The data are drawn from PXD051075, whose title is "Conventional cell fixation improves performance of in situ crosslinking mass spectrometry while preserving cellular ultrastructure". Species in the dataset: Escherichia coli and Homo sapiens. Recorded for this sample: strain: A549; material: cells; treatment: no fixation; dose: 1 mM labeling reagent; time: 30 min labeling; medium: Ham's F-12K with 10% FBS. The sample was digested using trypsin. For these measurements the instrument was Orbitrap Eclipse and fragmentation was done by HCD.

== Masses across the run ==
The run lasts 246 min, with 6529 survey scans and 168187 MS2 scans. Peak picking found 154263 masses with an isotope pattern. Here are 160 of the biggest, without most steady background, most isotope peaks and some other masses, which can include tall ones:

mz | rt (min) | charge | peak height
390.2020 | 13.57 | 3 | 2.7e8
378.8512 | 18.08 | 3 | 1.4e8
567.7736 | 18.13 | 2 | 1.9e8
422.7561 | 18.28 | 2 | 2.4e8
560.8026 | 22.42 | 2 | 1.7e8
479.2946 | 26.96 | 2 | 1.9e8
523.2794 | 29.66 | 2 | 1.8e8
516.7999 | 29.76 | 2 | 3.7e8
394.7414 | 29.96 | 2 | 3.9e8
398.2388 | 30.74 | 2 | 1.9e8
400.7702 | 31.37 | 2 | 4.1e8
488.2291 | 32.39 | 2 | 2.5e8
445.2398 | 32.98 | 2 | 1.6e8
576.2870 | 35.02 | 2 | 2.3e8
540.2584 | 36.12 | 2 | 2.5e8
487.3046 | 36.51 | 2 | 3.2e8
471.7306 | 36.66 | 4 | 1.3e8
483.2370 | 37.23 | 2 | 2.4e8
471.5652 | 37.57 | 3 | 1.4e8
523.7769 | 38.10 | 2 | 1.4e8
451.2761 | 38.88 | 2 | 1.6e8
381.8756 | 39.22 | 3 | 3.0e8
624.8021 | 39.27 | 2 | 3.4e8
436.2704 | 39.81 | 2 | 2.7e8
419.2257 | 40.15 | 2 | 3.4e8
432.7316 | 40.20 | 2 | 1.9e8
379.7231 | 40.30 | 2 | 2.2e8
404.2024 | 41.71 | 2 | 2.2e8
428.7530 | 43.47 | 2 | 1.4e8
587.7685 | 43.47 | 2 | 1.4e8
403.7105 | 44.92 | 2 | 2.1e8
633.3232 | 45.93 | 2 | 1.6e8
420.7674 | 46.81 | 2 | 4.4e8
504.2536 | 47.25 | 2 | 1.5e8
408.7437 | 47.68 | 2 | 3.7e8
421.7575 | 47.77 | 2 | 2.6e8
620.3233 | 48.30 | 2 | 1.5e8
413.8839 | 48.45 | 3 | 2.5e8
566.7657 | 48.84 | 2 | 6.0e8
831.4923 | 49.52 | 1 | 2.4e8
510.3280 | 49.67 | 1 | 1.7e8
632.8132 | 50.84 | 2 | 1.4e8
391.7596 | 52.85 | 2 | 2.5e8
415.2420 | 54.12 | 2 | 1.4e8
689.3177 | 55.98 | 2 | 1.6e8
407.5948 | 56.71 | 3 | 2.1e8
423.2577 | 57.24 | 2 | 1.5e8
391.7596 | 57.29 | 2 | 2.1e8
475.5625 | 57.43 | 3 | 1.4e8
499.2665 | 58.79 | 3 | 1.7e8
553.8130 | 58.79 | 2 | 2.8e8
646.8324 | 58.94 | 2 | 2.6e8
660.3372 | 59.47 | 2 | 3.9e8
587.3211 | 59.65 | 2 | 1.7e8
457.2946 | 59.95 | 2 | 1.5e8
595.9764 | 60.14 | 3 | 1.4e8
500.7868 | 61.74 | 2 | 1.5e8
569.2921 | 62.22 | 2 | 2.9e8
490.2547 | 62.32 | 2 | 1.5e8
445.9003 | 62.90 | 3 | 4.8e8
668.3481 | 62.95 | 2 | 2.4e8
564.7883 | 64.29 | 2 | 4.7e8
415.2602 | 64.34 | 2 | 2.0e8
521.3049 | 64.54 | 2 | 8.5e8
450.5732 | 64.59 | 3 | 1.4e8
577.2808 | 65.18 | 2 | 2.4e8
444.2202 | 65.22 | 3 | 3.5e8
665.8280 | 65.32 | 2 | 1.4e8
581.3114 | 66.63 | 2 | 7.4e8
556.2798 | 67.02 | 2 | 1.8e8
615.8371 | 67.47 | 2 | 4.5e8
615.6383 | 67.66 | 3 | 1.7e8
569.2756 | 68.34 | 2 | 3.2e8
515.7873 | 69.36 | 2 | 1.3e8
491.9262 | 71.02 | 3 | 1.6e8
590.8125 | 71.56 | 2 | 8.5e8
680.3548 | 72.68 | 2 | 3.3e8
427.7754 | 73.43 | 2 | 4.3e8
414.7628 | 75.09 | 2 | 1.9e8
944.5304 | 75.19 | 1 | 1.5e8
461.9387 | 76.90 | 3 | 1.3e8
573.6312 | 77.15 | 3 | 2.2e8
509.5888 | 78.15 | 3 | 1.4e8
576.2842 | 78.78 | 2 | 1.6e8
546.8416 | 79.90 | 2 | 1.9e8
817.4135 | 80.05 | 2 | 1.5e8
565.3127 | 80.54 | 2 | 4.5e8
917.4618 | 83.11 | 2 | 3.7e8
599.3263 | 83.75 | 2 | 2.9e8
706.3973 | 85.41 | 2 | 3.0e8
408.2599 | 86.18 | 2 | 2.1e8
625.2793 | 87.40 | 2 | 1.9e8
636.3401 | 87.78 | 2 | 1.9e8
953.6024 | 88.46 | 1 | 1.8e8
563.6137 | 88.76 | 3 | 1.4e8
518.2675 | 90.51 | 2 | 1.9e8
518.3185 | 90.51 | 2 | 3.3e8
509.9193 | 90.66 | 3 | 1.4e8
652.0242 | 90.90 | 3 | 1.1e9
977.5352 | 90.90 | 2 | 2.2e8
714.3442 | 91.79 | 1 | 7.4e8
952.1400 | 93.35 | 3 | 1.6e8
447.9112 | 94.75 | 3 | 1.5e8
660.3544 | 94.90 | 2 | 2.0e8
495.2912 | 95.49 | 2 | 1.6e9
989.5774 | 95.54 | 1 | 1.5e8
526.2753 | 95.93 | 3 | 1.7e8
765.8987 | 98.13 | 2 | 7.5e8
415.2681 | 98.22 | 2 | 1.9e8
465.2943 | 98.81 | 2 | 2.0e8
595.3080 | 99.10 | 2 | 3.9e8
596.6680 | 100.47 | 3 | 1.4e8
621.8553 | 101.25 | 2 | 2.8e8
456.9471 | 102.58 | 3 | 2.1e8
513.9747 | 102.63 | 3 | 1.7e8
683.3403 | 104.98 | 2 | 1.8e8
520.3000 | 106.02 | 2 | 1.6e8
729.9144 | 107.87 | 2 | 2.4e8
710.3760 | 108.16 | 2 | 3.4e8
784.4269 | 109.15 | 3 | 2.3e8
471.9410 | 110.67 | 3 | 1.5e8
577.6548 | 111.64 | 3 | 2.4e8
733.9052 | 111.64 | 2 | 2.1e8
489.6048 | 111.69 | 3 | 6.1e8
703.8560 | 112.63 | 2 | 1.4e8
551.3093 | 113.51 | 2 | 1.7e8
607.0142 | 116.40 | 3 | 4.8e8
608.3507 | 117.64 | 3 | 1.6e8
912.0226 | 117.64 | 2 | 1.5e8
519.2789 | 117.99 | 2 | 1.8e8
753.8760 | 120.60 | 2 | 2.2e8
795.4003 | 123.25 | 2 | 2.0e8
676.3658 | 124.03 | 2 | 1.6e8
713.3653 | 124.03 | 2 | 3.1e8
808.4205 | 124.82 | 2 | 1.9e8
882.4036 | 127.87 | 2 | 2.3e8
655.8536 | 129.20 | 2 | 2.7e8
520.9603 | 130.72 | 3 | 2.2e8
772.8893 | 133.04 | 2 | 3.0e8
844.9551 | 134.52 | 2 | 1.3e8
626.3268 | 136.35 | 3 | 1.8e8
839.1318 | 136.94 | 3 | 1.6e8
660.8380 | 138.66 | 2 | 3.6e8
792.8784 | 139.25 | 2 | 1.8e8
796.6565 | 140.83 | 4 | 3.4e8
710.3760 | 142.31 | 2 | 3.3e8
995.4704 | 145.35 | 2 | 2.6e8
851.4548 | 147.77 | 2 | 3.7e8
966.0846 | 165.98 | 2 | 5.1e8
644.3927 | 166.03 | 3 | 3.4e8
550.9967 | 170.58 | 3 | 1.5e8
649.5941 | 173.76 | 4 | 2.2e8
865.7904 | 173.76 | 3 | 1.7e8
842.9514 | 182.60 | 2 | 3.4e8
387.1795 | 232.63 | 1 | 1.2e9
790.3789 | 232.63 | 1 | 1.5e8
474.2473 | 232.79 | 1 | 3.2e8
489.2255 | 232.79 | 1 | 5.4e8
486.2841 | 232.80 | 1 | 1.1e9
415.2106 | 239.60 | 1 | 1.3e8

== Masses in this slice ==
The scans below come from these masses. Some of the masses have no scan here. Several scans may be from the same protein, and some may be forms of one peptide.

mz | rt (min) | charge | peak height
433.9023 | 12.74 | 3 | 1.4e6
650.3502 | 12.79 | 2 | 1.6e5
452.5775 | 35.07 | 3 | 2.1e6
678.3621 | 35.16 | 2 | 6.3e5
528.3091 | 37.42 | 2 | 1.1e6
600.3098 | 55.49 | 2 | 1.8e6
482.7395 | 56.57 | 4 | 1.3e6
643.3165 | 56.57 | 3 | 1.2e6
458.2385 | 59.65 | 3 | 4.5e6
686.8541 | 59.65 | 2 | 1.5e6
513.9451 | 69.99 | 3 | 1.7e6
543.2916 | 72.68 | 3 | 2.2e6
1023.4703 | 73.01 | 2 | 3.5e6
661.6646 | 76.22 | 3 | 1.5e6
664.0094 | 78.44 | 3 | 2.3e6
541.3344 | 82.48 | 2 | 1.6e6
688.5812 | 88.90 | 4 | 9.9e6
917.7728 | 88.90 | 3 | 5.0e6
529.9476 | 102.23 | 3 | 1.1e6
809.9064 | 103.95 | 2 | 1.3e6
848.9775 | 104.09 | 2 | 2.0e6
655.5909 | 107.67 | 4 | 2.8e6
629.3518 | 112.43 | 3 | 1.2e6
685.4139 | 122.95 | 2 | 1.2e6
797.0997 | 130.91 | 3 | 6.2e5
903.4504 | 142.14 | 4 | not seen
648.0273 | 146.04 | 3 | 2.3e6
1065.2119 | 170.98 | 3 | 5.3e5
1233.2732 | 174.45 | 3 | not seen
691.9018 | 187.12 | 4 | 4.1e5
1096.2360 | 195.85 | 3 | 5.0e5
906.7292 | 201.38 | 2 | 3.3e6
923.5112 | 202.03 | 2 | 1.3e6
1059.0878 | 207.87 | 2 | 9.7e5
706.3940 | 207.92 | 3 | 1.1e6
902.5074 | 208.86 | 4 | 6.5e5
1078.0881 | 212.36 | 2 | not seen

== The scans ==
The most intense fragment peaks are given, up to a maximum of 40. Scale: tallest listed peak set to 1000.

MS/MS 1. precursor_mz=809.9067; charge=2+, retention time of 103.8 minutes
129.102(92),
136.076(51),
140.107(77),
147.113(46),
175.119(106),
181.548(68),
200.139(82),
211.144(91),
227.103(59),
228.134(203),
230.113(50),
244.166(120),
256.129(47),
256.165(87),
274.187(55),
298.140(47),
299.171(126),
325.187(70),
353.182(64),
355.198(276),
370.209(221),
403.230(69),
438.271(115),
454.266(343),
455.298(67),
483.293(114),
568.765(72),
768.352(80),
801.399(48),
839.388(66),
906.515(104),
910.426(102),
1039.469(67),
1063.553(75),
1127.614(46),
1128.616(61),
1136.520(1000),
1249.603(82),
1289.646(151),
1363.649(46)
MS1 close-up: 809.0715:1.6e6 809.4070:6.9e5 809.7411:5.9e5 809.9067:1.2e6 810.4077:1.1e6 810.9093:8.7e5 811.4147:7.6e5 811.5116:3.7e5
Candidates:
1. AALNLPEAASYDEVR (prob. 99%)
From: DNA-directed RNA polymerase I subunit RPA1 (POLR1A, O95602)
Ion assignments: 175.119 y1; 274.187 y2; 403.230 y3; 768.352 y6; 839.388 y7; 910.426 y8; 1039.469 y9; 1136.520 y10; 568.765 y10^2; 1249.603 y11; 1363.649 y12; 256.165 b3; 370.209 b4; 483.293 b5; 353.182 b4-NH3; 455.298 a5; 801.399 precursor-NH3^2; 200.139 internal LN-CO; 211.144 internal LP; 227.103 internal PE; 228.134 internal LN; 230.113 internal AAS; 298.140 internal PEA; 299.171 internal ALN; 325.187 internal NLP; 438.271 internal LNLP; 136.076 Imm-Y

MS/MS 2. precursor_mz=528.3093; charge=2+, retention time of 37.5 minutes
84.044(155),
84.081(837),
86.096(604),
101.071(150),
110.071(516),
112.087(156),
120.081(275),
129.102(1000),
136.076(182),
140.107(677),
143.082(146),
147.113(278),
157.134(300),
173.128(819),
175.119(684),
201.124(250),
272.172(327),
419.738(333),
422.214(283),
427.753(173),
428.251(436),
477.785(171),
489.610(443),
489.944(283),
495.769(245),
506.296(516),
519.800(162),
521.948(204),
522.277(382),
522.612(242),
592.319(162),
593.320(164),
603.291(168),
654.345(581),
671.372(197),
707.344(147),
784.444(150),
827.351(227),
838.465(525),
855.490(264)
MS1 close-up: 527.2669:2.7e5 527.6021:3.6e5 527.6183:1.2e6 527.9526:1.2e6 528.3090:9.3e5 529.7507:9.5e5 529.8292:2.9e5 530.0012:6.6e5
Candidates:
1. TVK(prop)GWRPR (prob. 90%)
From: U1 small nuclear ribonucleoprotein 70 kDa (SNRNP70, P08621)
Ion assignments: 175.119 y1; 272.172 y2; 671.372 y5; 855.490 y6; 428.251 y6^2; 477.785 y7^2; 201.124 b2; 784.444 b6; 654.345 y5-NH3; 838.465 y6-NH3; 419.738 y6-NH3^2; 173.128 a2; 519.800 precursor-NH3^2; 112.087 Imm-R-NH3

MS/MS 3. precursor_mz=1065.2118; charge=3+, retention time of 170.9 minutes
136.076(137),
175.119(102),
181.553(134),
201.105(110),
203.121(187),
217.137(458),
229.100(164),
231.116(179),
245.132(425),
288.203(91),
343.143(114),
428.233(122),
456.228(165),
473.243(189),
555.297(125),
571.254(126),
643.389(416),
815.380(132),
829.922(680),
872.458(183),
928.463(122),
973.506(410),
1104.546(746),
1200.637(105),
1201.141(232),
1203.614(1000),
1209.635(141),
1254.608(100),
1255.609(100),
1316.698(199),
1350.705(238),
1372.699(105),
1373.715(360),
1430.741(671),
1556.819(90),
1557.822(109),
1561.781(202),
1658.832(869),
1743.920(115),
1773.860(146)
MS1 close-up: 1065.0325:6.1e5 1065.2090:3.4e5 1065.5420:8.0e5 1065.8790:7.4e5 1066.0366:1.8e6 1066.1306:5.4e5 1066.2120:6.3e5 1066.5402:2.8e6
Candidates:
1. VMYTPMAPGNYLISVK(prop)YGGPNHIVGSPFK (prob. 40%)
2. another sequence or form (prob. 60%)
From: Filamin-B (FLNB, O75369), if the peptide is right
Ion assignments: 1209.635 y12; 1372.699 y13; 1556.819 y14; 1200.637 y22^2; 231.116 b2; 203.121 a2; 136.076 Imm-Y; 1201.141 y22^2 iso1; 1557.822 y14 iso1

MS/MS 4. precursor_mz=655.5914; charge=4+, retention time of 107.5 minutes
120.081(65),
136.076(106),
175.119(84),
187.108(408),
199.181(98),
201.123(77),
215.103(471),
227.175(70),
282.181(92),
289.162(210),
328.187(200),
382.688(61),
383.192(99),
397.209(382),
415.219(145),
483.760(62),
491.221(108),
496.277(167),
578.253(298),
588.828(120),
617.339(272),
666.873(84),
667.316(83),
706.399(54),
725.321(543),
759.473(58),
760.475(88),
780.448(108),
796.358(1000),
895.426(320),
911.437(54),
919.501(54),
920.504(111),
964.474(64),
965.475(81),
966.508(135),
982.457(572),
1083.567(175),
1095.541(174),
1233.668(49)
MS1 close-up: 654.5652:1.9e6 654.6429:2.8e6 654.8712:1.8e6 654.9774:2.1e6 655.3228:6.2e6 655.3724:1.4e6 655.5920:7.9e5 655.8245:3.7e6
Candidates:
1. GQHVTGSPFQFTVGPLGEGGAHK(prop)VR (prob. 35%)
2. another sequence or form (prob. 65%)
From: Filamin-B (FLNB, O75369), if the peptide is right
Ion assignments: 175.119 y1; 780.448 y7; 966.508 y9; 483.760 y9^2; 588.828 y11^2; 1233.668 y12; 617.339 y12^2; 666.873 y13^2; 667.316 b7; 382.688 b8^2; 911.437 b9; 706.399 y6-NH3; 120.081 Imm-F

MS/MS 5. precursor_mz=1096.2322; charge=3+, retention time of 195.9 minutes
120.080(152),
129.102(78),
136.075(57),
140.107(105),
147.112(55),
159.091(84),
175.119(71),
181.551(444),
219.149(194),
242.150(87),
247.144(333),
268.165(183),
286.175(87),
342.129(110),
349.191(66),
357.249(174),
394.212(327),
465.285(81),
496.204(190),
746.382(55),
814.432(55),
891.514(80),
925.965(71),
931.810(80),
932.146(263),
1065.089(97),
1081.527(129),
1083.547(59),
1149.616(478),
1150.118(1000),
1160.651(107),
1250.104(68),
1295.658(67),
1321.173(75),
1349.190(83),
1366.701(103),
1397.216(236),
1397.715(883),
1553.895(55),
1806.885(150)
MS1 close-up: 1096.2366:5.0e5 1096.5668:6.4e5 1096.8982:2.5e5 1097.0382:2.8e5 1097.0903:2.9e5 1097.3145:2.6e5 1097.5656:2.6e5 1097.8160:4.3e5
Candidates:
1. FVFVPGPEDPGFGSILPRPPLAESITN(deam)EFR (prob. 45%)
2. another sequence or form (prob. 55%)
From: DNA polymerase epsilon subunit 2 (POLE2, P56282), if the peptide is right
Ion assignments: 175.119 y1; 814.432 y14^2; 1150.118 y21^2; 1349.190 y25^2; 1397.715 y26^2; 247.144 b2; 394.212 b3; 219.149 a2; 342.129 internal PED; 496.204 internal PGPED; 120.080 Imm-F

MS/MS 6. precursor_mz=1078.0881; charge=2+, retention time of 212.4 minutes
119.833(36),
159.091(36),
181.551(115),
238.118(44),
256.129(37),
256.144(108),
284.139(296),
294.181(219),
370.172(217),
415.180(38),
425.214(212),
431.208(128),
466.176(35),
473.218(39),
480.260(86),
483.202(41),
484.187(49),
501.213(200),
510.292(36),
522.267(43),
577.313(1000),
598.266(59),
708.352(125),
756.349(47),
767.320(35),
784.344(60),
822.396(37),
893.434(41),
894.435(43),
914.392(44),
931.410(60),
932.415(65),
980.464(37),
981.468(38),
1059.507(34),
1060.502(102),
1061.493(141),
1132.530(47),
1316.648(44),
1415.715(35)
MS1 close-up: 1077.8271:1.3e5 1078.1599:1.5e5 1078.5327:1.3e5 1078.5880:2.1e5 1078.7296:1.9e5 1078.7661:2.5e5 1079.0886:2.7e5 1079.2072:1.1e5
Candidates:
1. LSVLDLVVALAPC(cam)ADEAAISK (prob. 60%)
2. another sequence or form (prob. 40%)
From: RRP12-like protein (RRP12, Q5JTH9), if the peptide is right
Ion assignments: 1061.493 y10; 1132.530 y11; 1316.648 y13; 1415.715 y14; 510.292 b5-H2O

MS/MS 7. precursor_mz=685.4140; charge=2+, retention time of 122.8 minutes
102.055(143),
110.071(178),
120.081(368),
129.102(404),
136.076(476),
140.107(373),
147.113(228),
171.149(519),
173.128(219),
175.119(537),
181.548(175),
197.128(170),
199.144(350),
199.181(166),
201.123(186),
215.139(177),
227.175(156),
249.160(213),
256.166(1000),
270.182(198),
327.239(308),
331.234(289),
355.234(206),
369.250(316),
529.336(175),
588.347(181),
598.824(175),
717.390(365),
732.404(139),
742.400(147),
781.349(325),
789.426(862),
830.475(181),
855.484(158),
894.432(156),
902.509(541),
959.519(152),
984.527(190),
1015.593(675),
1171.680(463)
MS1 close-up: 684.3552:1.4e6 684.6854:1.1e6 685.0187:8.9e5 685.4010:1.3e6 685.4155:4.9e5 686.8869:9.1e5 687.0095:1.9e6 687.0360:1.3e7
Candidates:
1. VVGVLLGSWQK(prop)K (prob. 90%)
From: 26S proteasome non-ATPase regulatory subunit 7 (PSMD7, P51665)
Ion assignments: 147.113 y1; 331.234 y2; 732.404 y5; 789.426 y6; 902.509 y7; 1015.593 y8; 1171.680 y10; 199.144 b2; 256.166 b3; 355.234 b4; 129.102 y1-H2O; 171.149 a2; 327.239 a4; 199.181 internal LL-CO; 227.175 internal LL; 270.182 internal GVL; 369.250 internal VGVL

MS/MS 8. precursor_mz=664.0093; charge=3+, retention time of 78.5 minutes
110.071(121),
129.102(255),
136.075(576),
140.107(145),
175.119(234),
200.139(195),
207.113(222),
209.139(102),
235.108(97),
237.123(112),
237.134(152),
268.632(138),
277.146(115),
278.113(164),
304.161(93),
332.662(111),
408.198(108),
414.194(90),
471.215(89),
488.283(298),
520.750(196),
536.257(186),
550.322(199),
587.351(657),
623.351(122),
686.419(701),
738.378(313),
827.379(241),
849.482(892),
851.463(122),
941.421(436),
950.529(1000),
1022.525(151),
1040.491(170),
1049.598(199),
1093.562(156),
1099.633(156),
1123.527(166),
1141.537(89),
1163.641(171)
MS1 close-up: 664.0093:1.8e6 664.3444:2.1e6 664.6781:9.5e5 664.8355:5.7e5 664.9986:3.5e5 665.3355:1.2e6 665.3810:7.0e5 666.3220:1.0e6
Candidates:
1. HVGNQQYNVTYVVK(prop)ER (prob. 90%)
From: Filamin-B (FLNB, O75369)
Ion assignments: 175.119 y1; 304.161 y2; 488.283 y3; 587.351 y4; 686.419 y5; 849.482 y6; 950.529 y7; 1049.598 y8; 1163.641 y9; 237.134 b2; 408.198 b4; 536.257 b5; 268.632 b5^2; 332.662 b6^2; 827.379 b7; 414.194 b7^2; 941.421 b8; 471.215 b8^2; 1040.491 b9; 520.750 b9^2; 1141.537 b10; 1123.527 b10-H2O; 209.139 a2; 278.113 internal YN; 110.071 Imm-H; 136.075 Imm-Y

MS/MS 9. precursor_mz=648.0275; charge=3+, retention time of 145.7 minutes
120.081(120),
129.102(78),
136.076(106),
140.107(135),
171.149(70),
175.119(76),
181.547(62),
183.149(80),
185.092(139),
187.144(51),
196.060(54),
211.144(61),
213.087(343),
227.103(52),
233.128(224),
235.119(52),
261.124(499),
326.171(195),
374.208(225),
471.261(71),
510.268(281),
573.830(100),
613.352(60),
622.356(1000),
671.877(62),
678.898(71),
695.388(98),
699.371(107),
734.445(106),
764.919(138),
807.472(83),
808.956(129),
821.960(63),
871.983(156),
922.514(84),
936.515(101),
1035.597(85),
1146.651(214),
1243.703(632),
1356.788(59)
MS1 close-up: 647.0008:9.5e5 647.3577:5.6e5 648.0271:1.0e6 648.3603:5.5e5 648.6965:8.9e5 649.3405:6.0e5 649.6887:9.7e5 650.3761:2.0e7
Candidates:
1. DPIPYLPPLEK(prop)LPHEK (prob. 90%)
From: U1 small nuclear ribonucleoprotein 70 kDa (SNRNP70, P08621)
Ion assignments: 510.268 y4; 807.472 y6; 936.515 y7; 1146.651 y9; 573.830 y9^2; 1243.703 y10; 622.356 y10^2; 1356.788 y11; 678.898 y11^2; 808.956 y13^2; 213.087 b2; 326.171 b3; 699.371 b6; 129.102 y1-H2O; 613.352 y10-H2O^2; 185.092 a2; 183.149 internal PI-CO; 211.144 internal PI; 233.128 internal PY-CO; 235.119 internal PH; 261.124 internal PY; 374.208 internal IPY; 471.261 internal PIPY; 734.445 internal PPLEK(prop)L; 136.076 Imm-Y

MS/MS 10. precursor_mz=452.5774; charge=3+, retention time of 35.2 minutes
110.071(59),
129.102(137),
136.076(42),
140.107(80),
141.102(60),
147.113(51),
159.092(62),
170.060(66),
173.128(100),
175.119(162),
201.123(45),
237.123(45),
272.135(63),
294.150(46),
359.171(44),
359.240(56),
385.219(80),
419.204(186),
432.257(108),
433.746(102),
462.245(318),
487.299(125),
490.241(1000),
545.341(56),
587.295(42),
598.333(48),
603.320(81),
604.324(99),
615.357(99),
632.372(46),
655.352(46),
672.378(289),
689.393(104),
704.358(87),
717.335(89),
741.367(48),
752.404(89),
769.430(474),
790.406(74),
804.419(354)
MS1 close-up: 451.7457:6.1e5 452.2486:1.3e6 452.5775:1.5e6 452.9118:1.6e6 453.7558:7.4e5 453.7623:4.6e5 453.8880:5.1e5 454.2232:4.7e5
Candidates:
1. RDFAPPGQQK(prop)R (prob. 90%)
From: Voltage-gated monoatomic cation channel TMEM109 (TMEM109, Q9BVC6)
Ion assignments: 175.119 y1; 359.240 y2; 487.299 y3; 615.357 y4; 672.378 y5; 769.430 y6; 385.219 y6^2; 433.746 y7^2; 272.135 b2; 419.204 b3; 490.241 b4; 587.295 b5; 294.150 b5^2; 741.367 b7; 598.333 y4-NH3; 655.352 y5-NH3; 752.404 y6-NH3; 462.245 a4

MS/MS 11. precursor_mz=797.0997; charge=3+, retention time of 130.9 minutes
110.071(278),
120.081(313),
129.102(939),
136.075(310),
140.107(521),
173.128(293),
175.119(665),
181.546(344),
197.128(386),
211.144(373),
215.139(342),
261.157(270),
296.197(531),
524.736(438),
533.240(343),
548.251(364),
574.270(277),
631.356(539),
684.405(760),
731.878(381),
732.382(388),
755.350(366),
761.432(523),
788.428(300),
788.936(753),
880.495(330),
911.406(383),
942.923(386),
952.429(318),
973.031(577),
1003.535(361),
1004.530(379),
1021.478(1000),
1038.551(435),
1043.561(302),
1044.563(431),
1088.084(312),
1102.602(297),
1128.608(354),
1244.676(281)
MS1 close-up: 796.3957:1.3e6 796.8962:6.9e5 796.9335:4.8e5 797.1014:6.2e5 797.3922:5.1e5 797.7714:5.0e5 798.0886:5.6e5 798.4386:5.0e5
Candidates:
1. LTVMSLQESGLKVNQPASFAIR (prob. 90%)
From: Filamin-B (FLNB, O75369)
Ion assignments: 175.119 y1; 761.432 y7; 1003.535 y9; 1102.602 y10; 973.031 y18^2; 1038.551 y19^2; 1088.084 y20^2; 215.139 b2; 197.128 b2-H2O; 296.197 b3-H2O; 120.081 Imm-F; 1004.530 y9 iso1

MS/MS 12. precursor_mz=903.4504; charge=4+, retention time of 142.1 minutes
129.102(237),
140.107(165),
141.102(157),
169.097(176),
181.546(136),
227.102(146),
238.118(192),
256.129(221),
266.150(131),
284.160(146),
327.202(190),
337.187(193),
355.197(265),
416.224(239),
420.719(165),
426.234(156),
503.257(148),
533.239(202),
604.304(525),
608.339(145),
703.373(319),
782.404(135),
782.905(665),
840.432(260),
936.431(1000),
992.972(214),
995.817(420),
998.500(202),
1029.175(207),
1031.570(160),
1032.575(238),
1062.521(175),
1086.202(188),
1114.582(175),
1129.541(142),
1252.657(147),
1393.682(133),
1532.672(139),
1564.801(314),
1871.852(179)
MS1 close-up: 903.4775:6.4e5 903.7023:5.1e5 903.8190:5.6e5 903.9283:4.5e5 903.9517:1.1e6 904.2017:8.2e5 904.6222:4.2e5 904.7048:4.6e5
Candidates:
1. APSVATVGSIC(cam)DLNLKIPEINSSDMSAHVTSPSGR (prob. 90%)
From: Filamin-B (FLNB, O75369)
Ion assignments: 416.224 y4; 503.257 y5; 604.304 y6; 703.373 y7; 840.432 y8; 420.719 y8^2; 998.500 y10; 1129.541 y11; 1532.672 y15; 1871.852 y18; 936.431 y18^2; 992.972 y19^2; 995.817 y28^3; 1062.521 y30^3; 1086.202 y31^3; 169.097 b2; 256.129 b3; 355.197 b4; 426.234 b5; 238.118 b3-H2O; 337.187 b4-H2O; 608.339 b7-H2O; 141.102 a2; 327.202 a4; 227.102 internal PE; 266.150 internal PSV-H2O; 284.160 internal PSV

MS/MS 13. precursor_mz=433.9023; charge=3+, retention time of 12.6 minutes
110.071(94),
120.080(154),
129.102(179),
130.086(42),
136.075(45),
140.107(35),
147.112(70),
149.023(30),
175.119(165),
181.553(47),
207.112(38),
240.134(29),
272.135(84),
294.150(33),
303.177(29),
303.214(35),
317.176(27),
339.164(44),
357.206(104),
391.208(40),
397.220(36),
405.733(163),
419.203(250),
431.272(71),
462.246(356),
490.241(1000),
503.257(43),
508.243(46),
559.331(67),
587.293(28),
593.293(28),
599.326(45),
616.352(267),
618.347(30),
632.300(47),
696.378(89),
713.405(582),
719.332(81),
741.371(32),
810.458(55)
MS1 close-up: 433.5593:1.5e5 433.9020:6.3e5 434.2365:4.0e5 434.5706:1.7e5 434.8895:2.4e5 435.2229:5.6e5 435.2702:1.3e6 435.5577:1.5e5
Relative to scan 10, this peptide measures about 56.03 Da lighter. The peaks in common include scan 10's b2, b3, b4, b5, b5^2, b7 and y1. Moved by the same mass: scan 10's y2 to 303.214, y3 to 431.272, y4 to 559.331, y5 to 616.352, y6 to 713.405.
Candidates:
1. RDFAPPGQQKR (prob. 99%)
From: Voltage-gated monoatomic cation channel TMEM109 (TMEM109, Q9BVC6)
Ion assignments: 175.119 y1; 303.214 y2; 431.272 y3; 559.331 y4; 616.352 y5; 713.405 y6; 357.206 y6^2; 810.458 y7; 405.733 y7^2; 272.135 b2; 419.203 b3; 490.241 b4; 587.293 b5; 294.150 b5^2; 741.371 b7; 599.326 y5-NH3; 696.378 y6-NH3; 397.220 y7-NH3^2; 391.208 a3; 462.246 a4; 120.080 Imm-F

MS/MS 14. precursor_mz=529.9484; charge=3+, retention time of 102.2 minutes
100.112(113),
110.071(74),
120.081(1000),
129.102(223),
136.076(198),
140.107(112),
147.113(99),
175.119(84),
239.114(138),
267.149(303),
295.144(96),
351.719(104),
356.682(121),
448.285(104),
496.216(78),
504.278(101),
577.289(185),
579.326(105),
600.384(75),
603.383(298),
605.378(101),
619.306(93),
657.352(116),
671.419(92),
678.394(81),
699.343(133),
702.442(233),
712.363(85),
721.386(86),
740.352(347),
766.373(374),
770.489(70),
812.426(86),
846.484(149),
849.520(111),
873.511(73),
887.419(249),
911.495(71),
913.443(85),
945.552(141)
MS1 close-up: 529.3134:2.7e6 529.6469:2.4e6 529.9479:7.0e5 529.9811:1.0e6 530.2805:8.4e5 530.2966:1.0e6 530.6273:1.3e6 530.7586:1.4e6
Candidates:
1. FN(deam)GSHVVGSPFK(prop)VR (prob. 40%)
2. another sequence or form (prob. 60%)
From: Filamin-B (FLNB, O75369), if the peptide is right
Ion assignments: 175.119 y1; 605.378 y4; 351.719 y5^2; 846.484 y7; 945.552 y8; 110.071 Imm-H; 120.081 Imm-F

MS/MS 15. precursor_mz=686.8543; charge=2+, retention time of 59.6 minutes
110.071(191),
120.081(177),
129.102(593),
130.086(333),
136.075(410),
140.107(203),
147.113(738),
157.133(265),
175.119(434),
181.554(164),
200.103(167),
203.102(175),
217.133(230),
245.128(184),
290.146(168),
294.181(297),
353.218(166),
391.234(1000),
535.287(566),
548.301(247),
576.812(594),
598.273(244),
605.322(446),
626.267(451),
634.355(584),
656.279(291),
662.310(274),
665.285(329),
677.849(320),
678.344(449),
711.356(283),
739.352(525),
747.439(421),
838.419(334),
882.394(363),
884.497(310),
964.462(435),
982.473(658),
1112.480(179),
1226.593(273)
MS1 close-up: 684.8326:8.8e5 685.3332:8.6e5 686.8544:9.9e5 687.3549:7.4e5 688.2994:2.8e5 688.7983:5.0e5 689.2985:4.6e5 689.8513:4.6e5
Candidates:
1. YGGPNHIVGSPFK (prob. 99%)
From: Filamin-B (FLNB, O75369)
Ion assignments: 147.113 y1; 294.181 y2; 391.234 y3; 535.287 y5; 634.355 y6; 747.439 y7; 884.497 y8; 548.301 y10^2; 576.812 y11^2; 605.322 y12^2; 626.267 b6; 739.352 b7; 838.419 b8; 982.473 b10; 1226.593 b12; 129.102 y1-H2O; 130.086 y1-NH3; 964.462 b10-H2O; 598.273 a6; 711.356 a7; 677.849 precursor-H2O^2; 678.344 precursor-NH3^2; 217.133 internal PF-CO; 245.128 internal PF; 110.071 Imm-H; 120.081 Imm-F; 136.075 Imm-Y

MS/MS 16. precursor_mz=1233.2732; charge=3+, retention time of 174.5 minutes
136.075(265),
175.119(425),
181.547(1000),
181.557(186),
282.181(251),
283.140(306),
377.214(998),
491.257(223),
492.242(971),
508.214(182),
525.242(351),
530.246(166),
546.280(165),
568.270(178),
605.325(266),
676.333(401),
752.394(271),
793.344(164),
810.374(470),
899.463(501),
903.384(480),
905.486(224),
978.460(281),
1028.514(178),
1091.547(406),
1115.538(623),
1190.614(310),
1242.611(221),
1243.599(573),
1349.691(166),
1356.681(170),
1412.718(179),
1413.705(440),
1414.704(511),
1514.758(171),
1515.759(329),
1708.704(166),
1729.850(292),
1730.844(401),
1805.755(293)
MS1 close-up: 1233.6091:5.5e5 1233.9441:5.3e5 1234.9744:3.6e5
Candidates:
1. VGEPGQAGNPALVSAYGTGLEGGTTGIQSEFFIN(deam)TTR (prob. 98%)
From: Filamin-B (FLNB, O75369)
Ion assignments: 175.119 y1; 377.214 y3; 492.242 y4; 605.325 y5; 752.394 y6; 899.463 y7; 1028.514 y8; 1115.538 y9; 1243.599 y10; 1356.681 y11; 1413.705 y12; 1514.758 y13; 1729.850 y16; 568.270 b6; 810.374 b9; 978.460 b11; 1091.547 b12; 1190.614 b13; 793.344 b9-NH3; 282.181 internal PAL; 283.140 internal PGQ; 525.242 internal PGQAGN; 136.075 Imm-Y; 1414.704 y12 iso1; 1730.844 y16 iso1

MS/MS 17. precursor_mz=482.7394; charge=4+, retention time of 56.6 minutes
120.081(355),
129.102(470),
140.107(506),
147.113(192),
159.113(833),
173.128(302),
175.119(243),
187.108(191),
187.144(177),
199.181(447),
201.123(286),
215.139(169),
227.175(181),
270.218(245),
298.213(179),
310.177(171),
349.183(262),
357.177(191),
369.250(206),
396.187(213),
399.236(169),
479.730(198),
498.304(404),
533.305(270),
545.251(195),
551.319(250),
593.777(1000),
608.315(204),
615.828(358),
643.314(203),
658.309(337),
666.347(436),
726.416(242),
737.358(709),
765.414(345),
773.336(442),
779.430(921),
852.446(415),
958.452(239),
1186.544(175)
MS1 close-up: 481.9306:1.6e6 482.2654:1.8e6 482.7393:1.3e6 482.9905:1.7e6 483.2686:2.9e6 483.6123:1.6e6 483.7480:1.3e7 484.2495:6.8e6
Candidates:
1. VTEAEIVPMGKN(deam)SHC(cam)VR (prob. 99%)
From: Filamin-B (FLNB, O75369)
Ion assignments: 175.119 y1; 658.309 y5; 773.336 y6; 958.452 y8; 479.730 y8^2; 545.251 y9^2; 1186.544 y10; 593.777 y10^2; 396.187 y10^3; 643.314 y11^2; 201.123 b2; 173.128 a2

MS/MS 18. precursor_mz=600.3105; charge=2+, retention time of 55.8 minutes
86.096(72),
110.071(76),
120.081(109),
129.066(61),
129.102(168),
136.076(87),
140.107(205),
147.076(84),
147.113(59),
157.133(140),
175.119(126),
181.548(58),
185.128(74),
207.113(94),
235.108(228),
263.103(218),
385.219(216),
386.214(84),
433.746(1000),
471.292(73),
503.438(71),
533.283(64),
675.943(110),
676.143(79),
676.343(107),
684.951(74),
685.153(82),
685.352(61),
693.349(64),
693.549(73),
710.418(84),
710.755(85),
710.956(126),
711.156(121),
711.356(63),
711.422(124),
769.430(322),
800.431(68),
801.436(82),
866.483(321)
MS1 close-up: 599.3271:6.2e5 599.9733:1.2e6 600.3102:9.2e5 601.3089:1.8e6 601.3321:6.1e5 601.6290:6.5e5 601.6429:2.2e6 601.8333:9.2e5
Candidates:
1. DFAPPGQQK(prop)R (prob. 40%)
2. another sequence or form (prob. 60%)
From: Voltage-gated monoatomic cation channel TMEM109 (TMEM109, Q9BVC6), if the peptide is right
Ion assignments: 175.119 y1; 769.430 y6; 385.219 y6^2; 866.483 y7; 433.746 y7^2; 263.103 b2; 235.108 a2; 120.081 Imm-F

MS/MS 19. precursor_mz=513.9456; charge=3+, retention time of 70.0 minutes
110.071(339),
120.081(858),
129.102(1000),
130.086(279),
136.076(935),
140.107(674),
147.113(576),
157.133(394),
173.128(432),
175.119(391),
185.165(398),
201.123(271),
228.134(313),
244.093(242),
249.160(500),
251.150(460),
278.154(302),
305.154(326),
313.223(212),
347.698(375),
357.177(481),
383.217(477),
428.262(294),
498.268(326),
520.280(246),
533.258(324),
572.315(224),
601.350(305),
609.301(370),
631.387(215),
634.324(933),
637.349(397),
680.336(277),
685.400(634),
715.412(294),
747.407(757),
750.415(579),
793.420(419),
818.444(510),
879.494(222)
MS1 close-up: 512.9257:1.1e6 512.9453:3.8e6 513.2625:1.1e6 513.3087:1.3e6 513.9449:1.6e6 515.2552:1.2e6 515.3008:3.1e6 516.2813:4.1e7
Candidates:
1. LHKN(deam)DIAINELMK (prob. 90%)
From: 26S proteasome non-ATPase regulatory subunit 7 (PSMD7, P51665)
Ion assignments: 147.113 y1; 278.154 y2; 520.280 y4; 634.324 y5; 747.407 y6; 818.444 y7; 251.150 b2; 609.301 b5; 305.154 b5^2; 793.420 b7; 129.102 y1-H2O; 130.086 y1-NH3; 357.177 internal INE; 110.071 Imm-H

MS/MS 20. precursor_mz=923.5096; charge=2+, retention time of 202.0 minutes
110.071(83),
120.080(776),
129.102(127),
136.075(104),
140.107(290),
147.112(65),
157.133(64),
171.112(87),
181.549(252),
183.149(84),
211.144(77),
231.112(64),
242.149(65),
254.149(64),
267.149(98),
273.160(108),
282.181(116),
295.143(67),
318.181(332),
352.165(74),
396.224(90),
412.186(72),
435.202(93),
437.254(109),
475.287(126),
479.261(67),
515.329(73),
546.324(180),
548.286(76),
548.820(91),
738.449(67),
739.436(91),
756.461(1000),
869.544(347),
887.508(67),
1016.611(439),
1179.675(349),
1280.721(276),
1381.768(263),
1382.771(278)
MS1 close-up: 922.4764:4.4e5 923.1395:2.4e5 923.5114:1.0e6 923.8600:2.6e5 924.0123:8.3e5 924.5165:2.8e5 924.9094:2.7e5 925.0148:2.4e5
Candidates:
1. LGFFTTYFLPLANTLK (prob. 99%)
From: RRP12-like protein (RRP12, Q5JTH9)
Ion assignments: 147.112 y1; 475.287 y4; 546.324 y5; 756.461 y7; 869.544 y8; 1016.611 y9; 1179.675 y10; 1280.721 y11; 1381.768 y12; 171.112 b2; 318.181 b3; 129.102 y1-H2O; 738.449 y7-H2O; 739.436 y7-NH3; 548.286 b5-H2O; 183.149 internal LP-CO; 211.144 internal LP; 267.149 internal FF-CO; 282.181 internal PLA; 295.143 internal FF; 352.165 internal GFF; 396.224 internal PLAN; 412.186 internal TYF; 120.080 Imm-F; 136.075 Imm-Y; 1382.771 y12 iso1

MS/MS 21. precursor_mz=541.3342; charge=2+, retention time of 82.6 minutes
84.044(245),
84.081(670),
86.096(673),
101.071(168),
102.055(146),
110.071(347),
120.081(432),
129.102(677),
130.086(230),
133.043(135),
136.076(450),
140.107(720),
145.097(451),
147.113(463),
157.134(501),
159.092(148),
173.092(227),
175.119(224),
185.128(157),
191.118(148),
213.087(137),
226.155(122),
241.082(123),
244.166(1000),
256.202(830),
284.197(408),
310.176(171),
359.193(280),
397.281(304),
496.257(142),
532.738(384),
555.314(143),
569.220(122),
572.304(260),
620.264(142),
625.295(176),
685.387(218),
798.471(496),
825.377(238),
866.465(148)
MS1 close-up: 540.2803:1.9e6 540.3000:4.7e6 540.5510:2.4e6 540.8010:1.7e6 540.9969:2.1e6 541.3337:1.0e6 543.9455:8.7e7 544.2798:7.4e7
Candidates:
1. K(prop)VLLGVGDPK (prob. 90%)
From: Nucleolar protein 56 (NOP56, O00567)
Ion assignments: 147.113 y1; 244.166 y2; 359.193 y3; 572.304 y6; 685.387 y7; 798.471 y8; 284.197 b2; 397.281 b3; 129.102 y1-H2O; 130.086 y1-NH3; 226.155 y2-H2O; 157.134 a1; 256.202 a2; 213.087 internal DP; 84.081 Imm-K-NH3; 86.096 Imm-L/I

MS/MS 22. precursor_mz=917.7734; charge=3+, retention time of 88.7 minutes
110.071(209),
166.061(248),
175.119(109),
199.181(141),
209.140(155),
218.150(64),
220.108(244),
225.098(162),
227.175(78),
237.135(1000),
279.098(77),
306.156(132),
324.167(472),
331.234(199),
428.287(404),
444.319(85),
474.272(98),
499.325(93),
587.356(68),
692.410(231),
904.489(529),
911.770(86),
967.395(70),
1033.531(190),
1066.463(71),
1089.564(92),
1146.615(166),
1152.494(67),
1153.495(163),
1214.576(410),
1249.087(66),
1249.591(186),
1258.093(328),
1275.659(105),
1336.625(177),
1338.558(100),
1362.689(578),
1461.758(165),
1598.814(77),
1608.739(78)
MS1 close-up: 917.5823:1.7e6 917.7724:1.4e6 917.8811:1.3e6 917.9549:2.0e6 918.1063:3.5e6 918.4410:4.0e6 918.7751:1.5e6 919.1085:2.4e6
Candidates:
1. VHSPSGAVEEC(cam)HVSELEPDK(prop)YAVR (prob. 40%)
2. another sequence or form (prob. 60%)
From: Filamin-B (FLNB, O75369), if the peptide is right
Ion assignments: 175.119 y1; 692.410 y5; 904.489 y7; 1033.531 y8; 1146.615 y9; 1275.659 y10; 1362.689 y11; 1461.758 y12; 1598.814 y13; 1214.576 y21^2; 1258.093 y22^2; 237.135 b2; 324.167 b3; 1153.495 b11; 1249.087 y22-H2O^2; 306.156 b3-H2O; 209.140 a2; 911.770 precursor-H2O^3; 225.098 internal HS; 110.071 Imm-H; 1249.591 y22-H2O^2 iso1

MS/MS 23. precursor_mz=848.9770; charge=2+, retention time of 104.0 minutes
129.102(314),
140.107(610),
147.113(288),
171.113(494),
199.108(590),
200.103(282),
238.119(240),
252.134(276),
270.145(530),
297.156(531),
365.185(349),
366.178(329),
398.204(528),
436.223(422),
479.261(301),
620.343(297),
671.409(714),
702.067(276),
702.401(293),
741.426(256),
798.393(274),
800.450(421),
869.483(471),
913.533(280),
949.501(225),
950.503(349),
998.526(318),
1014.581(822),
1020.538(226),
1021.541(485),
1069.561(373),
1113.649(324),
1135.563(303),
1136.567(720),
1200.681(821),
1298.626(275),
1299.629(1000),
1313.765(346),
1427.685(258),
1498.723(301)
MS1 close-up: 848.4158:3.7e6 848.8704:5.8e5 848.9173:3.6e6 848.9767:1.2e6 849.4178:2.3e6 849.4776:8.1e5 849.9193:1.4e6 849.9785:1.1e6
Candidates:
1. AGPGTLSVTIEGPSK(prop)VK (prob. 85%)
2. another sequence or form (prob. 15%)
From: Filamin-B (FLNB, O75369)
Ion assignments: 147.113 y1; 671.409 y6; 800.450 y7; 913.533 y8; 1014.581 y9; 1113.649 y10; 1200.681 y11; 1313.765 y12; 129.102 y1-H2O; 366.178 b5-H2O; 479.261 b6-H2O

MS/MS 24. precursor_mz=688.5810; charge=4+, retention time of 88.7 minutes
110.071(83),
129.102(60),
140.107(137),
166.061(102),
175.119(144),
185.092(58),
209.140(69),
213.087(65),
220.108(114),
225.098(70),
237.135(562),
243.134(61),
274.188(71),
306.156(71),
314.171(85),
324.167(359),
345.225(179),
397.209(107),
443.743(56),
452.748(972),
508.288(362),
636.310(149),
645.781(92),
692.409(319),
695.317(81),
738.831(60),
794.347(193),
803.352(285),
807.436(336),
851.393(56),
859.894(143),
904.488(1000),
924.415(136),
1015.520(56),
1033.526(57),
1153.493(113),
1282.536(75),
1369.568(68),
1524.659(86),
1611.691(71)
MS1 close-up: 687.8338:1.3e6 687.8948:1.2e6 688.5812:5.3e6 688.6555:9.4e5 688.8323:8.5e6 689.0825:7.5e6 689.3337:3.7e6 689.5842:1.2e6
Candidates:
1. VHSPSGAVEEC(cam)HVSELEPDK(prop)YAVR (prob. 90%)
From: Filamin-B (FLNB, O75369)
Ion assignments: 175.119 y1; 274.188 y2; 345.225 y3; 508.288 y4; 692.409 y5; 807.436 y6; 904.488 y7; 452.748 y7^2; 1033.526 y8; 237.135 b2; 324.167 b3; 636.310 b7; 1153.493 b11; 645.781 b12^2; 695.317 b13^2; 738.831 b14^2; 803.352 b15^2; 859.894 b16^2; 924.415 b17^2; 443.743 y7-H2O^2; 1015.520 y8-H2O; 306.156 b3-H2O; 794.347 b15-H2O^2; 209.140 a2; 185.092 internal SP; 213.087 internal PD; 225.098 internal HS; 243.134 internal EL; 397.209 internal PDK(prop); 110.071 Imm-H

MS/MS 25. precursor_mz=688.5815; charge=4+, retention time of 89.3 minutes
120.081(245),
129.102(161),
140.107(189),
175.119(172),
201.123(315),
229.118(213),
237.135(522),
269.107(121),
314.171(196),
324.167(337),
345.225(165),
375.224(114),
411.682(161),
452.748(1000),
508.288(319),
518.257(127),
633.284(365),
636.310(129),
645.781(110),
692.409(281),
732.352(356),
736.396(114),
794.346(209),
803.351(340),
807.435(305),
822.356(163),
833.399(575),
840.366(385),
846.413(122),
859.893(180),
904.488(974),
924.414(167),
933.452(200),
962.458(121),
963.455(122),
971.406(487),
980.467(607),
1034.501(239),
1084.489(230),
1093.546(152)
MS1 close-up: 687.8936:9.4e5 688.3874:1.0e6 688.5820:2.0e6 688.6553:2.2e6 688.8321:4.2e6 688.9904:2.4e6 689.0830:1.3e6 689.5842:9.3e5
Same precursor as scan 24. Shared peaks include scan 24's b17^2, y1, y3, y4, y5, y6, y7 and y7^2.
Candidates:
1. VHSPSGAVEEC(cam)HVSELEPDK(prop)YAVR (prob. 90%)
From: Filamin-B (FLNB, O75369)
Ion assignments: 175.119 y1; 345.225 y3; 508.288 y4; 692.409 y5; 807.435 y6; 904.488 y7; 452.748 y7^2; 237.135 b2; 324.167 b3; 636.310 b7; 645.781 b12^2; 803.351 b15^2; 859.893 b16^2; 924.414 b17^2; 846.413 b9-H2O; 794.346 b15-H2O^2; 201.123 internal VE-CO; 229.118 internal VE

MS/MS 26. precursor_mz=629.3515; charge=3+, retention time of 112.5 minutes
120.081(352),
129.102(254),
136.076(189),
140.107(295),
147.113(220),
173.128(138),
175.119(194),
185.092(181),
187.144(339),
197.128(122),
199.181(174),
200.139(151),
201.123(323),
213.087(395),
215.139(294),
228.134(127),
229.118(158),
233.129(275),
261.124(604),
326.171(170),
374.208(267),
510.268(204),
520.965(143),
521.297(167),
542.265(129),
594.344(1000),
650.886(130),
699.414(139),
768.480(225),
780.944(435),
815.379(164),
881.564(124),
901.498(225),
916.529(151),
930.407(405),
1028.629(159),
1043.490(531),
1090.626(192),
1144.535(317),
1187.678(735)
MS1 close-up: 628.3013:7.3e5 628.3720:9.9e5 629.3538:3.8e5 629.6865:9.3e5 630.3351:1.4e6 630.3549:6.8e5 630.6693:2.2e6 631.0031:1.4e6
Relative to scan 9, this peptide measures about 56.03 Da lighter. The peaks in common include that scan's b2, b3 and y4. Moved by the same mass, divided by the ion's charge: that scan's y9 to 1090.626, y10 to 1187.678, y10^2 to 594.344, y11^2 to 650.886, y13^2 to 780.944.
Candidates:
1. DPIPYLPPLEKLPHEK (prob. 90%)
From: U1 small nuclear ribonucleoprotein 70 kDa (SNRNP70, P08621)
Ion assignments: 147.113 y1; 510.268 y4; 1090.626 y9; 1187.678 y10; 594.344 y10^2; 650.886 y11^2; 780.944 y13^2; 520.965 y13^3; 213.087 b2; 326.171 b3; 129.102 y1-H2O; 185.092 a2; 374.208 internal IPY; 136.076 Imm-Y; 521.297 y13^3 iso1

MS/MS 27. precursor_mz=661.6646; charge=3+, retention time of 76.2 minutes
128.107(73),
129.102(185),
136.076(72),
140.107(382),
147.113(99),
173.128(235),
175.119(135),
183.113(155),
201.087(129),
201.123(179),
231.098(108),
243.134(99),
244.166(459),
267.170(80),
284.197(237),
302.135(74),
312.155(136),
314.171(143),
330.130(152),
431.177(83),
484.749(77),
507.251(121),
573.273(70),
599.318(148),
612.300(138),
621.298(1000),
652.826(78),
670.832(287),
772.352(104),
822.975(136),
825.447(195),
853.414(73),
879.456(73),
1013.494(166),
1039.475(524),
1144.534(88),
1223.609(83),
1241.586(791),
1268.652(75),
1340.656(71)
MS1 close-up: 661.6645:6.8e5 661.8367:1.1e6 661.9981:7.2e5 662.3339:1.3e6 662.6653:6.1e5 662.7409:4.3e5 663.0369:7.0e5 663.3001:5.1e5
Candidates:
1. VTEAEIVPMGK(prop)NSHC(cam)VR (prob. 40%)
2. another sequence or form (prob. 60%)
From: Filamin-B (FLNB, O75369), if the peptide is right
Ion assignments: 175.119 y1; 772.352 y6; 1013.494 y8; 507.251 y8^2; 1144.534 y9; 1241.586 y10; 621.298 y10^2; 1340.656 y11; 670.832 y11^2; 201.123 b2; 183.113 b2-H2O; 312.155 b3-H2O; 173.128 a2; 201.087 internal EA; 231.098 internal TE; 243.134 internal EI; 302.135 internal TEA; 314.171 internal AEI; 330.130 internal EAE; 431.177 internal TEAE

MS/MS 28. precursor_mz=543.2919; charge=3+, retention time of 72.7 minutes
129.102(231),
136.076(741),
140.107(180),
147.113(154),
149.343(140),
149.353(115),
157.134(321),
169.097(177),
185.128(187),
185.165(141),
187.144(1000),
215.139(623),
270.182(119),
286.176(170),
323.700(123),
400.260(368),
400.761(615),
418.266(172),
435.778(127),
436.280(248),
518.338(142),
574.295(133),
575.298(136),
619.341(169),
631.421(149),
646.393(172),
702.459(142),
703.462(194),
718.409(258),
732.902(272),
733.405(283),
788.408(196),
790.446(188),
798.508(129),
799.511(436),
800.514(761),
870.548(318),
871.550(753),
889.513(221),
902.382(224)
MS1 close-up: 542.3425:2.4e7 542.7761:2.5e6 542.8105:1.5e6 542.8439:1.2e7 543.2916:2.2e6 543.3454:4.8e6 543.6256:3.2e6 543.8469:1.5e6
Candidates:
1. YGGPNHIVGSPFK(prop)AK (prob. 40%)
2. another sequence or form (prob. 60%)
From: Filamin-B (FLNB, O75369), if the peptide is right
Ion assignments: 147.113 y1; 646.393 y5; 323.700 y5^2; 790.446 y7; 889.513 y8; 732.902 y14^2; 129.102 y1-H2O; 136.076 Imm-Y; 733.405 y14^2 iso1

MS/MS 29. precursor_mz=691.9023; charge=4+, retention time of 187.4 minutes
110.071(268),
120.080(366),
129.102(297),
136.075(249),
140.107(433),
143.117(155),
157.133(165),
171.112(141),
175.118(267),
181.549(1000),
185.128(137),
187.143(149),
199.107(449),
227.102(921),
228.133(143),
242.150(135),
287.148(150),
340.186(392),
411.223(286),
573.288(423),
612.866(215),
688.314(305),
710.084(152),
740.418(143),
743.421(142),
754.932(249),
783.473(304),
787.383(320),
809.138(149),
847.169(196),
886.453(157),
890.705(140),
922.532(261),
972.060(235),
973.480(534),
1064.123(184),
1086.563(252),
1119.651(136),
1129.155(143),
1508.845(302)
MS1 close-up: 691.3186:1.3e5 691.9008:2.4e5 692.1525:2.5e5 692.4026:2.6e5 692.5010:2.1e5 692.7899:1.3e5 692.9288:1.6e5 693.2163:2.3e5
Candidates:
1. PELAVQK(prop)VVVHPLVLLSVVDHFNR (prob. 90%)
From: 26S proteasome non-ATPase regulatory subunit 7 (PSMD7, P51665)
Ion assignments: 175.118 y1; 573.288 y4; 287.148 y4^2; 688.314 y5; 787.383 y6; 886.453 y7; 973.480 y8; 1086.563 y9; 1508.845 y13; 754.932 y13^2; 922.532 y16^2; 972.060 y17^2; 1064.123 y18^2; 809.138 y21^3; 227.102 b2; 340.186 b3; 411.223 b4; 783.473 b14^2; 199.107 a2; 143.117 internal AV-CO; 157.133 internal LA-CO; 171.112 internal AV; 185.128 internal LA; 228.133 internal VQ; 110.071 Imm-H; 120.080 Imm-F

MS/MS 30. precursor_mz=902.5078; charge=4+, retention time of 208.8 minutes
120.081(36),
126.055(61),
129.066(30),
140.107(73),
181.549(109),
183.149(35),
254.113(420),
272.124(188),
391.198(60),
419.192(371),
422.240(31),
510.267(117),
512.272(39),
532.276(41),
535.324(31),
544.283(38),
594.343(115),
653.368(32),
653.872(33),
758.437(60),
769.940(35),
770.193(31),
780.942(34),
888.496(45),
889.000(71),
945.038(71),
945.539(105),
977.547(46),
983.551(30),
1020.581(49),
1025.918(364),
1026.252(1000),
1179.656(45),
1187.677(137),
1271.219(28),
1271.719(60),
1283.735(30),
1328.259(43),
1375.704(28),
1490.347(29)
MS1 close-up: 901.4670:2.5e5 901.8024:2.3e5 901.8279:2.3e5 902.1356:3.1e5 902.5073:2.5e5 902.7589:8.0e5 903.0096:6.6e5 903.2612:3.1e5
Compared with scan 26, this peptide measures about 1720.97 Da heavier. The peaks in common include that scan's y4, y10, y10^2 and y13^2.
Candidates:
1. (ac)-TQFLPPNLLALFAPRDPIPYLPPLEKLPHEK (prob. 60%)
2. another sequence or form (prob. 40%)
From: U1 small nuclear ribonucleoprotein 70 kDa (SNRNP70, P08621), if the peptide is right
Ion assignments: 510.267 y4; 1187.677 y10; 594.343 y10^2; 780.942 y13^2; 1271.219 y22^2; 1025.918 y27^3; 272.124 b2; 419.192 b3; 532.276 b4; 1283.735 y11-NH3; 254.113 b2-H2O; 391.198 a3; 422.240 internal LPPN; 535.324 internal PPNLL; 120.081 Imm-F; 1026.252 y27^3 iso1; 1271.719 y22^2 iso1

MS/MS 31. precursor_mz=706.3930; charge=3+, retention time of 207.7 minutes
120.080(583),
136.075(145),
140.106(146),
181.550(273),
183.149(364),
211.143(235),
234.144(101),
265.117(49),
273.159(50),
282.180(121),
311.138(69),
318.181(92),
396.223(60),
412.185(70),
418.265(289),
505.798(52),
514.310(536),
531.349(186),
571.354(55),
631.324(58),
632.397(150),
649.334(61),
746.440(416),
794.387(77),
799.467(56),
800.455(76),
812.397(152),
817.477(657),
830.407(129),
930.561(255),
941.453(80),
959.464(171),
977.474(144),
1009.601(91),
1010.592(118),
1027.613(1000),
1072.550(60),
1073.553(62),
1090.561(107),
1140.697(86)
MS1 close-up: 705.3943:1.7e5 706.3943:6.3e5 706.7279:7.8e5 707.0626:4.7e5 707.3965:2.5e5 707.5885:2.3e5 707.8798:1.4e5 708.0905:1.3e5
Relative to scan 20, the neutral mass is about 271.15 Da heavier. The peaks in common include that scan's b3. Shifted by that mass: that scan's y1 to 418.265 (y3 here), y4 to 746.440 (y6 here), y5 to 817.477 (y7 here), y7 to 1027.613 (y9 here), y8 to 1140.697 (y10 here).
Candidates:
1. LGFFTTYFLPLANTLK(prop)SK (prob. 90%)
From: RRP12-like protein (RRP12, Q5JTH9)
Ion assignments: 234.144 y2; 418.265 y3; 531.349 y4; 632.397 y5; 746.440 y6; 817.477 y7; 930.561 y8; 1027.613 y9; 514.310 y9^2; 1140.697 y10; 318.181 b3; 830.407 b7; 977.474 b8; 1090.561 b9; 799.467 y7-H2O; 800.455 y7-NH3; 1009.601 y9-H2O; 1010.592 y9-NH3; 505.798 y9-NH3^2; 649.334 b6-H2O; 812.397 b7-H2O; 959.464 b8-H2O; 1072.550 b9-H2O; 183.149 internal LP-CO; 211.143 internal LP; 265.117 internal TY; 282.180 internal PLA; 311.138 internal YF; 396.223 internal PLAN; 412.185 internal TYF; 120.080 Imm-F; 136.075 Imm-Y; 1073.553 b9-H2O iso1

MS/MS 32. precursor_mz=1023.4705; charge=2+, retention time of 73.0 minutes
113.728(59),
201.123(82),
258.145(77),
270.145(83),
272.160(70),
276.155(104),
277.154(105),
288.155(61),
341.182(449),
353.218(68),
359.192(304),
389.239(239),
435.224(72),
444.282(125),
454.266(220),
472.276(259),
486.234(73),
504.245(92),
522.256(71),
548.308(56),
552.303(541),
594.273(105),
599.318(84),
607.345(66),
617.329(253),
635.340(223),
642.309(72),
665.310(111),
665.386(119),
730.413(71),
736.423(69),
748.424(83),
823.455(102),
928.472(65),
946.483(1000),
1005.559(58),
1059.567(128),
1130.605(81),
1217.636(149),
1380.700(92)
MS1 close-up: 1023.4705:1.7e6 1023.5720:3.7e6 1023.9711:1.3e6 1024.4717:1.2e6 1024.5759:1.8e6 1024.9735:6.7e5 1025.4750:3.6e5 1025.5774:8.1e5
Candidates:
1. SSTETC(cam)YSAIPK(prop)ASSDASK (prob. 35%)
2. another sequence or form (prob. 65%)
From: Filamin-B (FLNB, O75369), if the peptide is right
Ion assignments: 594.273 y6; 665.310 y7; 946.483 y9; 1059.567 y10; 1130.605 y11; 1217.636 y12; 1380.700 y13; 288.155 y3-NH3; 928.472 y9-H2O; 272.160 internal SAI; 353.218 internal PK(prop)A; 435.224 internal YSAI; 642.309 internal PK(prop)ASSD

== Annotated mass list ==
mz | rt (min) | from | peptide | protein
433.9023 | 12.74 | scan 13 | RDFAPPGQQKR | TMEM109
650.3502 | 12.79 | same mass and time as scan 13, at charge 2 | RDFAPPGQQKR | TMEM109
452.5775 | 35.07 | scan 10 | RDFAPPGQQK(prop)R | TMEM109
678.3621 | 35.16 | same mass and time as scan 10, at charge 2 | RDFAPPGQQK(prop)R | TMEM109
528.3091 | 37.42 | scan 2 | TVK(prop)GWRPR | SNRNP70
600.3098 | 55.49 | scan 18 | DFAPPGQQK(prop)R (only a guess) | TMEM109, if the peptide is right
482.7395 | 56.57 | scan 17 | VTEAEIVPMGKN(deam)SHC(cam)VR | FLNB
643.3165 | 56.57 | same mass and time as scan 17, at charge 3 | VTEAEIVPMGKN(deam)SHC(cam)VR | FLNB
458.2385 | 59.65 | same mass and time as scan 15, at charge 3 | YGGPNHIVGSPFK | FLNB
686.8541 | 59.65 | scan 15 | YGGPNHIVGSPFK | FLNB
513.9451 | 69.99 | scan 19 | LHKN(deam)DIAINELMK | PSMD7
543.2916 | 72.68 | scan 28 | YGGPNHIVGSPFK(prop)AK (only a guess) | FLNB, if the peptide is right
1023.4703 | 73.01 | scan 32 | SSTETC(cam)YSAIPK(prop)ASSDASK (only a guess) | FLNB, if the peptide is right
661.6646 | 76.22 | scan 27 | VTEAEIVPMGK(prop)NSHC(cam)VR (only a guess) | FLNB, if the peptide is right
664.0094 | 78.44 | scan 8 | HVGNQQYNVTYVVK(prop)ER | FLNB
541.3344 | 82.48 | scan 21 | K(prop)VLLGVGDPK | NOP56
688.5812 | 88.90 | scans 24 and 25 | VHSPSGAVEEC(cam)HVSELEPDK(prop)YAVR | FLNB
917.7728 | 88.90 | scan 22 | VHSPSGAVEEC(cam)HVSELEPDK(prop)YAVR (only a guess) | FLNB, if the peptide is right
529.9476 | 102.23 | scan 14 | FN(deam)GSHVVGSPFK(prop)VR (only a guess) | FLNB, if the peptide is right
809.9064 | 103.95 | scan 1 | AALNLPEAASYDEVR | POLR1A
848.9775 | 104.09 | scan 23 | AGPGTLSVTIEGPSK(prop)VK | FLNB
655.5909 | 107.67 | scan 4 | GQHVTGSPFQFTVGPLGEGGAHK(prop)VR (only a guess) | FLNB, if the peptide is right
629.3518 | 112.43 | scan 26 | DPIPYLPPLEKLPHEK | SNRNP70
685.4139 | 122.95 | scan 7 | VVGVLLGSWQK(prop)K | PSMD7
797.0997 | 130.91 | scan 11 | LTVMSLQESGLKVNQPASFAIR | FLNB
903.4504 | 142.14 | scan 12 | APSVATVGSIC(cam)DLNLKIPEINSSDMSAHVTSPSGR | FLNB
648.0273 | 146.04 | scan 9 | DPIPYLPPLEK(prop)LPHEK | SNRNP70
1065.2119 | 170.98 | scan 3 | VMYTPMAPGNYLISVK(prop)YGGPNHIVGSPFK (only a guess) | FLNB, if the peptide is right
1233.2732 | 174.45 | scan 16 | VGEPGQAGNPALVSAYGTGLEGGTTGIQSEFFIN(deam)TTR | FLNB
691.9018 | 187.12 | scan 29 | PELAVQK(prop)VVVHPLVLLSVVDHFNR | PSMD7
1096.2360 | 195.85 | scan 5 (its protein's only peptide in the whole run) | FVFVPGPEDPGFGSILPRPPLAESITN(deam)EFR (only a guess) | POLE2, if the peptide is right (rests on one peptide)
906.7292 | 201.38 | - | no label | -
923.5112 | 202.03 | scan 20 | LGFFTTYFLPLANTLK | RRP12
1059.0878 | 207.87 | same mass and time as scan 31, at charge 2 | LGFFTTYFLPLANTLK(prop)SK | RRP12
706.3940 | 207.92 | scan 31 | LGFFTTYFLPLANTLK(prop)SK | RRP12
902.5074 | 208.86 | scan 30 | (ac)-TQFLPPNLLALFAPRDPIPYLPPLEKLPHEK (uncertain) | SNRNP70, if the peptide is right
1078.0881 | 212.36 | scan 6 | LSVLDLVVALAPC(cam)ADEAAISK (uncertain) | RRP12, if the peptide is right

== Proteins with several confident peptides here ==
- Scans 2, 9 and 26: 2 peptides of U1 small nuclear ribonucleoprotein 70 kDa (SNRNP70, P08621). These scans cover residues 17-32 and 183-190 of its 437 residues. Scan 30 may belong here too.
- Scans 7, 19 and 29: 3 peptides of 26S proteasome non-ATPase regulatory subunit 7 (PSMD7, P51665). These scans cover residues 2-25, 35-46 and 101-113 of its 324 residues.
- Scans 8, 11, 12, 15, 16, 17, 23, 24 and 25: 8 peptides of Filamin-B (FLNB, O75369). These scans cover residues 2105-2156, 2290-2311, 2323-2346, 2375-2428, 2456-2468 and 2563-2578 of its 2602 residues. Scans 3, 4, 14, 22, 27, 28 and 32 may belong here too.
- Scans 20 and 31: 2 peptides of RRP12-like protein (RRP12, Q5JTH9). These scans cover residues 582-599 of its 1297 residues. Scan 6 may belong here too.